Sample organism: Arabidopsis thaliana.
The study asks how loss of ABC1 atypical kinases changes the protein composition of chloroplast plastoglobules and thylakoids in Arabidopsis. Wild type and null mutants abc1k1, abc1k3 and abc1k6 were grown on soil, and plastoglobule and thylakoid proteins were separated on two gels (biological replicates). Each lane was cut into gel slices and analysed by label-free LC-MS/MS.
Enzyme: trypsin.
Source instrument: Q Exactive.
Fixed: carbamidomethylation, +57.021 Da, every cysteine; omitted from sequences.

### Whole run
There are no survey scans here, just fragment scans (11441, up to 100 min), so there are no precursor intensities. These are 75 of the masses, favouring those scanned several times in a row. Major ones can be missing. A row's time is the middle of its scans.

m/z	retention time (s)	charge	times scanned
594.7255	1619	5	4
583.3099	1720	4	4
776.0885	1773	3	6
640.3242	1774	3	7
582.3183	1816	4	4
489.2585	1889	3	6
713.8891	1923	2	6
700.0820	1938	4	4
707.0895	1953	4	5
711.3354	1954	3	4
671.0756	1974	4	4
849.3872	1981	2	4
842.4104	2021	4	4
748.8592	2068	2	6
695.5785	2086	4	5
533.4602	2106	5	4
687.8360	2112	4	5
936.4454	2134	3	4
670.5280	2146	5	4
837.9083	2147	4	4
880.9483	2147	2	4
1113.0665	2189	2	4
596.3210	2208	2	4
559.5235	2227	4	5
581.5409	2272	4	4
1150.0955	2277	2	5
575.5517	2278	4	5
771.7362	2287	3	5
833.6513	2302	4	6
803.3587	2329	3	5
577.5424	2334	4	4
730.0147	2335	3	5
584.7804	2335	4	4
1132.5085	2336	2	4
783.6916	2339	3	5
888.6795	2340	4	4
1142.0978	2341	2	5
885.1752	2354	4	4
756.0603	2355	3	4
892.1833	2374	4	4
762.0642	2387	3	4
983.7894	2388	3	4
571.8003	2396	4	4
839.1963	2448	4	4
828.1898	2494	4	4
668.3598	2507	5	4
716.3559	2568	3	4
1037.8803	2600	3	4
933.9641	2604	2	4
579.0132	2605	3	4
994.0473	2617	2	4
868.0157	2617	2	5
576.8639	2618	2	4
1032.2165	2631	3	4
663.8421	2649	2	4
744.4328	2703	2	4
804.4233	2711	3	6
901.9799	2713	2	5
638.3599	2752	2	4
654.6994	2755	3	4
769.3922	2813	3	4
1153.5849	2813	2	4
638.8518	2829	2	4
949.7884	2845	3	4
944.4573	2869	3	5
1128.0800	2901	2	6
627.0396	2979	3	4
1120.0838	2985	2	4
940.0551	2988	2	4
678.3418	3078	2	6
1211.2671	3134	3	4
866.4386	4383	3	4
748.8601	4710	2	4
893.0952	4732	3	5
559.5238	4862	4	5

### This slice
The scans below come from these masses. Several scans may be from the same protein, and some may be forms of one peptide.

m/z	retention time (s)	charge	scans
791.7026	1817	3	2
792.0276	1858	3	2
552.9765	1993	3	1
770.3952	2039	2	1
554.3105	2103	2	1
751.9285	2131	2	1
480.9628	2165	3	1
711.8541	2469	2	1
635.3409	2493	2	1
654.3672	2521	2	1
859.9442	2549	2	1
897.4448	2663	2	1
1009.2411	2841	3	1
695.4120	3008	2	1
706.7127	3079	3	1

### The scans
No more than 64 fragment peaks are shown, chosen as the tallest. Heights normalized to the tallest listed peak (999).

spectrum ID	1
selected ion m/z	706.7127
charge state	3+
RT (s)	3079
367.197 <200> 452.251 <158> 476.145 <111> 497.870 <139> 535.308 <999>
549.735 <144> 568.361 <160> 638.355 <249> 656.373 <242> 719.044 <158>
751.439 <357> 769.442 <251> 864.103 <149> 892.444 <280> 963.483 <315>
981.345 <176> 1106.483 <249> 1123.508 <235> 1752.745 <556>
Interpreted peaks: y3 at 367.20 | b4-H2O at 452.25 | internal CAED at 476.15 | b6-H2O at 638.36 | b6 at 656.37 | b7-H2O at 751.44 | b7 at 769.44 | y8 at 892.44 | y9 at 963.48 | y10-NH3 at 1106.48 | y10 at 1123.51
First choice: ENILSVILLCAEDLPAYGK
Probability correct: 90%
Protein: hypothetical protein (AT9943_LOCUS10295, A0A7G2EIX0)

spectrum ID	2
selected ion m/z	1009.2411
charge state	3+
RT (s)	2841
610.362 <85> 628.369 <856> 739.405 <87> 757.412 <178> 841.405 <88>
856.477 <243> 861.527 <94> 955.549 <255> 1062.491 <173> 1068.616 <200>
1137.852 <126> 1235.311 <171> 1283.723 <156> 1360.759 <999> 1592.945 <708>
Interpreted peaks: y6-H2O at 610.36 | y6 at 628.37 | y7-H2O at 739.41 | y7 at 757.41 | y8 at 856.48 | y9 at 955.55 | b9-NH3 at 1062.49 | y12 at 1283.72 | y15 at 1592.95
First choice: FLDTNNFQVLLKPIVSQLVVEPPSSLK
Probability correct: 90%
Protein: hypothetical protein (AT9943_LOCUS10295, A0A7G2EIX0)

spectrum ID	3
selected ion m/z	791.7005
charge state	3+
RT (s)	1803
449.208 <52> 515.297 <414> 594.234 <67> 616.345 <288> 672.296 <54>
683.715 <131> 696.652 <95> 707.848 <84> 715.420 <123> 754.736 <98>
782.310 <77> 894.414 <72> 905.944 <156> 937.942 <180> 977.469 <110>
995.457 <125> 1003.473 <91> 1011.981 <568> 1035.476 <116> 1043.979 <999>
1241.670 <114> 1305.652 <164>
Interpreted peaks: y5 at 515.30 | y6 at 616.35 | y7 at 715.42 | y18²⁺ at 894.41 | y19-CH4SO²⁺ at 905.94 | y19²⁺ at 937.94 | y9 at 977.47 | y20²⁺ at 995.46 | y21-CH4SO²⁺ at 1011.98 | y21-NH3²⁺ at 1035.48 | y21²⁺ at 1043.98 | y13 at 1305.65
First choice: ATNPDSNGSSHGTGLDM(+15.99)VTPVSGR
Probability correct: 90%
Protein: Protein CROWDED NUCLEI 1 (CRWN1, F4HRT5)

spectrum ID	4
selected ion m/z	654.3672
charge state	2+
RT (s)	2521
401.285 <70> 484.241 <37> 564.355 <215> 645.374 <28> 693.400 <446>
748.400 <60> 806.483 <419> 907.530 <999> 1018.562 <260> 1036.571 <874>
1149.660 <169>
Interpreted peaks: y3 at 401.29 | b5-H2O at 484.24 | y4 at 564.36 | y5 at 693.40 | y6 at 806.48 | y7 at 907.53 | y8-H2O at 1018.56 | y8 at 1036.57 | y9 at 1149.66
First choice: ASLETLEYLIR
Probability correct: 99%
Protein: hypothetical protein (AT9943_LOCUS10295, A0A7G2EIX0)

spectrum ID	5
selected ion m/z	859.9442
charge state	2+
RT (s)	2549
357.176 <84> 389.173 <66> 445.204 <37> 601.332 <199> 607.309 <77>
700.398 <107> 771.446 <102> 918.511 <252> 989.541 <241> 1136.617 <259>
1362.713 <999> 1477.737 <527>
Interpreted peaks: b3 at 357.18 | y5 at 601.33 | y6 at 700.40 | y7 at 771.45 | y8 at 918.51 | y9 at 989.54 | y10 at 1136.62 | y12 at 1362.71 | y13 at 1477.74
First choice: LQDPEFAFAVSLEPR
Probability correct: 99%
Protein: hypothetical protein (AT9943_LOCUS10295, A0A7G2EIX0)

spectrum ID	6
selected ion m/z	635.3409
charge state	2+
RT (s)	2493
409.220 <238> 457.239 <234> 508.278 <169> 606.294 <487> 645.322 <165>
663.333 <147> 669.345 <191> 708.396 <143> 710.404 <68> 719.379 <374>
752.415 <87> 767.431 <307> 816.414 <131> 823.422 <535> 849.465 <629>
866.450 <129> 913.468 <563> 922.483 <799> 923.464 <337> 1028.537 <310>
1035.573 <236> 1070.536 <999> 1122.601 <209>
Interpreted peaks: y4 at 508.28 | b6-H2O at 645.32 | b6 at 663.33 | y6 at 708.40 | y7 at 823.42 | y8 at 922.48 | y9 at 1035.57 | y10 at 1122.60
First choice: FSLVDTVVFDK
Probability correct: 99%
Protein: Copper-transporting ATPase PAA1, chloroplastic (PAA1, Q9SZC9)
Looks chimeric with: TVFGFLGECLK (2+), giving y5 at 606.29 | y6 at 719.38 | y7 at 866.45 | y8 at 923.46 | y9 at 1070.54

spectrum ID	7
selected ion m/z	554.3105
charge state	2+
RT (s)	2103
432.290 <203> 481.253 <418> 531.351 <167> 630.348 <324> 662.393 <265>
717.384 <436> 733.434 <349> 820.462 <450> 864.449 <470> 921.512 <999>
Interpreted peaks: y5 at 531.35 | y6 at 662.39 | y7 at 733.43 | y8 at 820.46 | y9 at 921.51
First choice: SVTSAMVALTK
Probability correct: 99%
Protein: hypothetical protein (AT9943_LOCUS10295, A0A7G2EIX0)

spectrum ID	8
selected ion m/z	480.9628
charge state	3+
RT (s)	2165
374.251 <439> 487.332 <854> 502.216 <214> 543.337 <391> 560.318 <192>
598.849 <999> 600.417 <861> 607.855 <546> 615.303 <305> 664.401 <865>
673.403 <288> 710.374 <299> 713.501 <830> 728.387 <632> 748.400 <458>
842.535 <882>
Interpreted peaks: y4 at 487.33 | internal EDKE at 502.22 | y9²⁺ at 543.34 | y10-H2O²⁺ at 598.85 | y5 at 600.42 | y10²⁺ at 607.86 | y11²⁺ at 664.40 | b6-H2O at 710.37 | y6 at 713.50 | b6 at 728.39 | y7 at 842.54
First choice: LLEDKEIILNLK
Probability correct: 99%
Protein: Protein CROWDED NUCLEI 1 (CRWN1, F4HRT5)

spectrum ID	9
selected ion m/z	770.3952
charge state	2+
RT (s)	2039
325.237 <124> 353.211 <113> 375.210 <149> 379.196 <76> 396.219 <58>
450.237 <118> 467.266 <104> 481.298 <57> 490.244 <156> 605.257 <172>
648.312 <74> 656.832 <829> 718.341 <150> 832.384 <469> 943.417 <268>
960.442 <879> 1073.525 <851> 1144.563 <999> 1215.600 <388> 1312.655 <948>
Interpreted peaks: b4-NH3 at 379.20 | b5-NH3 at 450.24 | b5 at 467.27 | y5 at 605.26 | y12-NH3²⁺ at 648.31 | y12²⁺ at 656.83 | y6 at 718.34 | y7 at 832.38 | y8-NH3 at 943.42 | y8 at 960.44 | y9 at 1073.53 | y10 at 1144.56 | y11 at 1215.60 | y12 at 1312.66
First choice: LNPAAIQNIDDAER
Probability correct: 99%
Protein: hypothetical protein (AT9943_LOCUS10295, A0A7G2EIX0)

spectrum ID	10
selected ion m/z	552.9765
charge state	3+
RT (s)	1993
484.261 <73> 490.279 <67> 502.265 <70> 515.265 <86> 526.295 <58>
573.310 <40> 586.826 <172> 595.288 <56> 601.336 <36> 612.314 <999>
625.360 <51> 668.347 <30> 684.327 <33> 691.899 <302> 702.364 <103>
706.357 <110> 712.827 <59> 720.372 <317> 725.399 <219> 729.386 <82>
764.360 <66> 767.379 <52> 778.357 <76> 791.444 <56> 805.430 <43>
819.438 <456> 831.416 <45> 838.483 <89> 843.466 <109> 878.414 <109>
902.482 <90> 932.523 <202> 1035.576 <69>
Interpreted peaks: b5 at 490.28 | y4 at 515.27 | y5-NH3 at 595.29 | y5 at 612.31 | internal PVVTEV at 625.36 | b7-H2O at 702.36 | b7 at 720.37 | y6 at 725.40 | y14-H2O²⁺ at 791.44 | b8 at 819.44 | y7 at 838.48 | b9 at 932.52
First choice: GHPVVTEVIIPENPR
Probability correct: 90%
Protein: Copper-transporting ATPase PAA1, chloroplastic (PAA1, Q9SZC9)

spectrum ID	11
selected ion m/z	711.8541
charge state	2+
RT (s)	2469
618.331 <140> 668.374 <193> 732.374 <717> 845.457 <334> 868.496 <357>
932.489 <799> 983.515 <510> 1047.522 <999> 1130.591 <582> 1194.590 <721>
Interpreted peaks: y5 at 618.33 | y6-CH4SO at 668.37 | y6 at 732.37 | y7 at 845.46 | y8-CH4SO at 868.50 | y8 at 932.49 | y9-CH4SO at 983.52 | y9 at 1047.52 | y10-CH4SO at 1130.59 | y10 at 1194.59
First choice: DIFDSLNM(+15.99)NPLK
Probability correct: 99%
Protein: hypothetical protein (AT9943_LOCUS10295, A0A7G2EIX0)

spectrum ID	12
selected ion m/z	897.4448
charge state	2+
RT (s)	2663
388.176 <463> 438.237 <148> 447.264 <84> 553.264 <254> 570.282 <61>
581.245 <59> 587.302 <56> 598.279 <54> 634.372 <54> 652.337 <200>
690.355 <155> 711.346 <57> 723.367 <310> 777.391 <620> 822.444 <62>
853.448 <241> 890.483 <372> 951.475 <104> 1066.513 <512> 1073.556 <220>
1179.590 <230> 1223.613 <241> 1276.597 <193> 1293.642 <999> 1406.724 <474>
Interpreted peaks: y4 at 438.24 | y5 at 553.26 | y6 at 652.34 | b6-NH3 at 711.35 | y7 at 723.37 | y8 at 822.44 | y9 at 951.48 | y10 at 1066.51 | y11 at 1179.59 | b11-H2O at 1223.61 | y12-NH3 at 1276.60 | y12 at 1293.64 | y13 at 1406.72
First choice: NSWLNLDEVAVDSFGK
Probability correct: 99%
Protein: hypothetical protein (AT9943_LOCUS10295, A0A7G2EIX0)

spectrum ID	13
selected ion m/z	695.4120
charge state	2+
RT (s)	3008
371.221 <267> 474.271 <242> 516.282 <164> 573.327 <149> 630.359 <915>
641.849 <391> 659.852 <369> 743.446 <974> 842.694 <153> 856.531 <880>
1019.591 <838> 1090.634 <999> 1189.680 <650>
Interpreted peaks: y4 at 474.27 | b5-H2O at 516.28 | y6 at 630.36 | y7 at 743.45 | y8 at 856.53 | y9 at 1019.59 | y10 at 1090.63 | y11 at 1189.68
First choice: SIVAYLLGVIGER
Probability correct: 99%
Protein: hypothetical protein (AT9943_LOCUS10295, A0A7G2EIX0)

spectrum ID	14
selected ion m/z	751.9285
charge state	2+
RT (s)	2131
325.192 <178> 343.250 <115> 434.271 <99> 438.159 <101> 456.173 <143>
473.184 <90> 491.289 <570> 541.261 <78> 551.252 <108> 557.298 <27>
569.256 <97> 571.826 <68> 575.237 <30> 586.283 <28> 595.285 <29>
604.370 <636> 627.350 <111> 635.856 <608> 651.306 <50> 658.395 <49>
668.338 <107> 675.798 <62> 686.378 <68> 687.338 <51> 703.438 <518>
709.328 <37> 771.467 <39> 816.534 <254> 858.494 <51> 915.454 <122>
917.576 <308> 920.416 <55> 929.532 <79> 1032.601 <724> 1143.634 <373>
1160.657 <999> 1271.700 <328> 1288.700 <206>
Interpreted peaks: b3-H2O at 325.19 | y4 at 434.27 | y5 at 491.29 | b5-NH3 at 569.26 | y11-H2O²⁺ at 571.83 | b5 at 586.28 | y6 at 604.37 | y12-H2O²⁺ at 635.86 | y13-H2O²⁺ at 686.38 | b6 at 687.34 | y7 at 703.44 | y8 at 816.53 | y9 at 917.58 | y10 at 1032.60 | y11-NH3 at 1143.63 | y11 at 1160.66 | y12-NH3 at 1271.70 | y12 at 1288.70
First choice: ITQQDTLVIGSLSK
Probability correct: 99%
Protein: hypothetical protein (AT9943_LOCUS10295, A0A7G2EIX0)

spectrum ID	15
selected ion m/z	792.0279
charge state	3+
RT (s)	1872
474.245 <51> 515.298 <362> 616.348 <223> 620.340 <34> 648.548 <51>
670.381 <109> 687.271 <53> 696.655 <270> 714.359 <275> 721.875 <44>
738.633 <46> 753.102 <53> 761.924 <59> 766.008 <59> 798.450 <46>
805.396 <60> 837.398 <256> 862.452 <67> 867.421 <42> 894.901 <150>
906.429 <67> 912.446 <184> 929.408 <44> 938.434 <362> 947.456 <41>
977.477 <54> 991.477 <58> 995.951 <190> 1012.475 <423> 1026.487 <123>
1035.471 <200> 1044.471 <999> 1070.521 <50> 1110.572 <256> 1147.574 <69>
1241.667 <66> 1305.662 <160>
Compared with scan 3, this peptide measures about 0.98 Da heavier. The peaks in common include scan 3's y5, y6, y9 and y13. Shifted by that mass, divided by the ion's charge: scan 3's y18²⁺ to 894.90, y19²⁺ to 938.43, y20²⁺ to 995.95, y21²⁺ to 1044.47.
Interpreted peaks: y5 at 515.30 | y6 at 616.35 | y21³⁺ at 696.66 | y8-CH4SO at 798.45 | y17²⁺ at 837.40 | y8 at 862.45 | y18²⁺ at 894.90 | y19-CH4SO²⁺ at 906.43 | y19-H2O²⁺ at 929.41 | y19²⁺ at 938.43 | y9 at 977.48 | y20²⁺ at 995.95 | y21-CH4SO²⁺ at 1012.48 | y21-H2O²⁺ at 1035.47 | y21²⁺ at 1044.47 | y11 at 1147.57 | y13 at 1305.66
First choice: ATNPDSN(+0.98)GSSHGTGLDM(+15.99)VTPVSGR
Probability correct: 85%
Protein: Protein CROWDED NUCLEI 1 (CRWN1, F4HRT5)

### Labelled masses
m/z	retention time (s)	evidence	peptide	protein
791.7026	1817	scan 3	ATNPDSNGSSHGTGLDM(+15.99)VTPVSGR	CRWN1
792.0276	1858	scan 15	ATNPDSN(+0.98)GSSHGTGLDM(+15.99)VTPVSGR	CRWN1
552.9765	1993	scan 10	GHPVVTEVIIPENPR	PAA1
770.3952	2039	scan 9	LNPAAIQNIDDAER	hypothetical protein (A0A7G2EIX0)
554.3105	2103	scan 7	SVTSAMVALTK	hypothetical protein (A0A7G2EIX0)
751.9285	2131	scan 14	ITQQDTLVIGSLSK	hypothetical protein (A0A7G2EIX0)
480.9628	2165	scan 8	LLEDKEIILNLK	CRWN1
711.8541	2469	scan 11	DIFDSLNM(+15.99)NPLK	hypothetical protein (A0A7G2EIX0)
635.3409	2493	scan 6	FSLVDTVVFDK	PAA1
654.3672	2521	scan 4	ASLETLEYLIR	hypothetical protein (A0A7G2EIX0)
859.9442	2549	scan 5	LQDPEFAFAVSLEPR	hypothetical protein (A0A7G2EIX0)
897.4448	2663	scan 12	NSWLNLDEVAVDSFGK	hypothetical protein (A0A7G2EIX0)
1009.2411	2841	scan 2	FLDTNNFQVLLKPIVSQLVVEPPSSLK	hypothetical protein (A0A7G2EIX0)
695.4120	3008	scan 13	SIVAYLLGVIGER	hypothetical protein (A0A7G2EIX0)
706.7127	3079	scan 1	ENILSVILLCAEDLPAYGK	hypothetical protein (A0A7G2EIX0)

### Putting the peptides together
- Scans 1, 2, 4, 5, 7, 9, 11, 12, 13 and 14: 10 peptides of hypothetical protein (AT9943_LOCUS10295, A0A7G2EIX0). These scans cover residues 1190-1200, 2112-2130, 2288-2301, 2406-2417, 2515-2527, 2617-2631, 2741-2756, 2992-3016 and 3137-3163 of its 3277 residues.
- Scans 3, 8 and 15: 2 peptides of Protein CROWDED NUCLEI 1 (CRWN1, F4HRT5). These scans cover residues 17-40 and 441-452 of its 1132 residues.
- Scans 6 and 10: 2 peptides of Copper-transporting ATPase PAA1, chloroplastic (PAA1, Q9SZC9). These scans cover residues 589-599 and 606-620 of its 949 residues.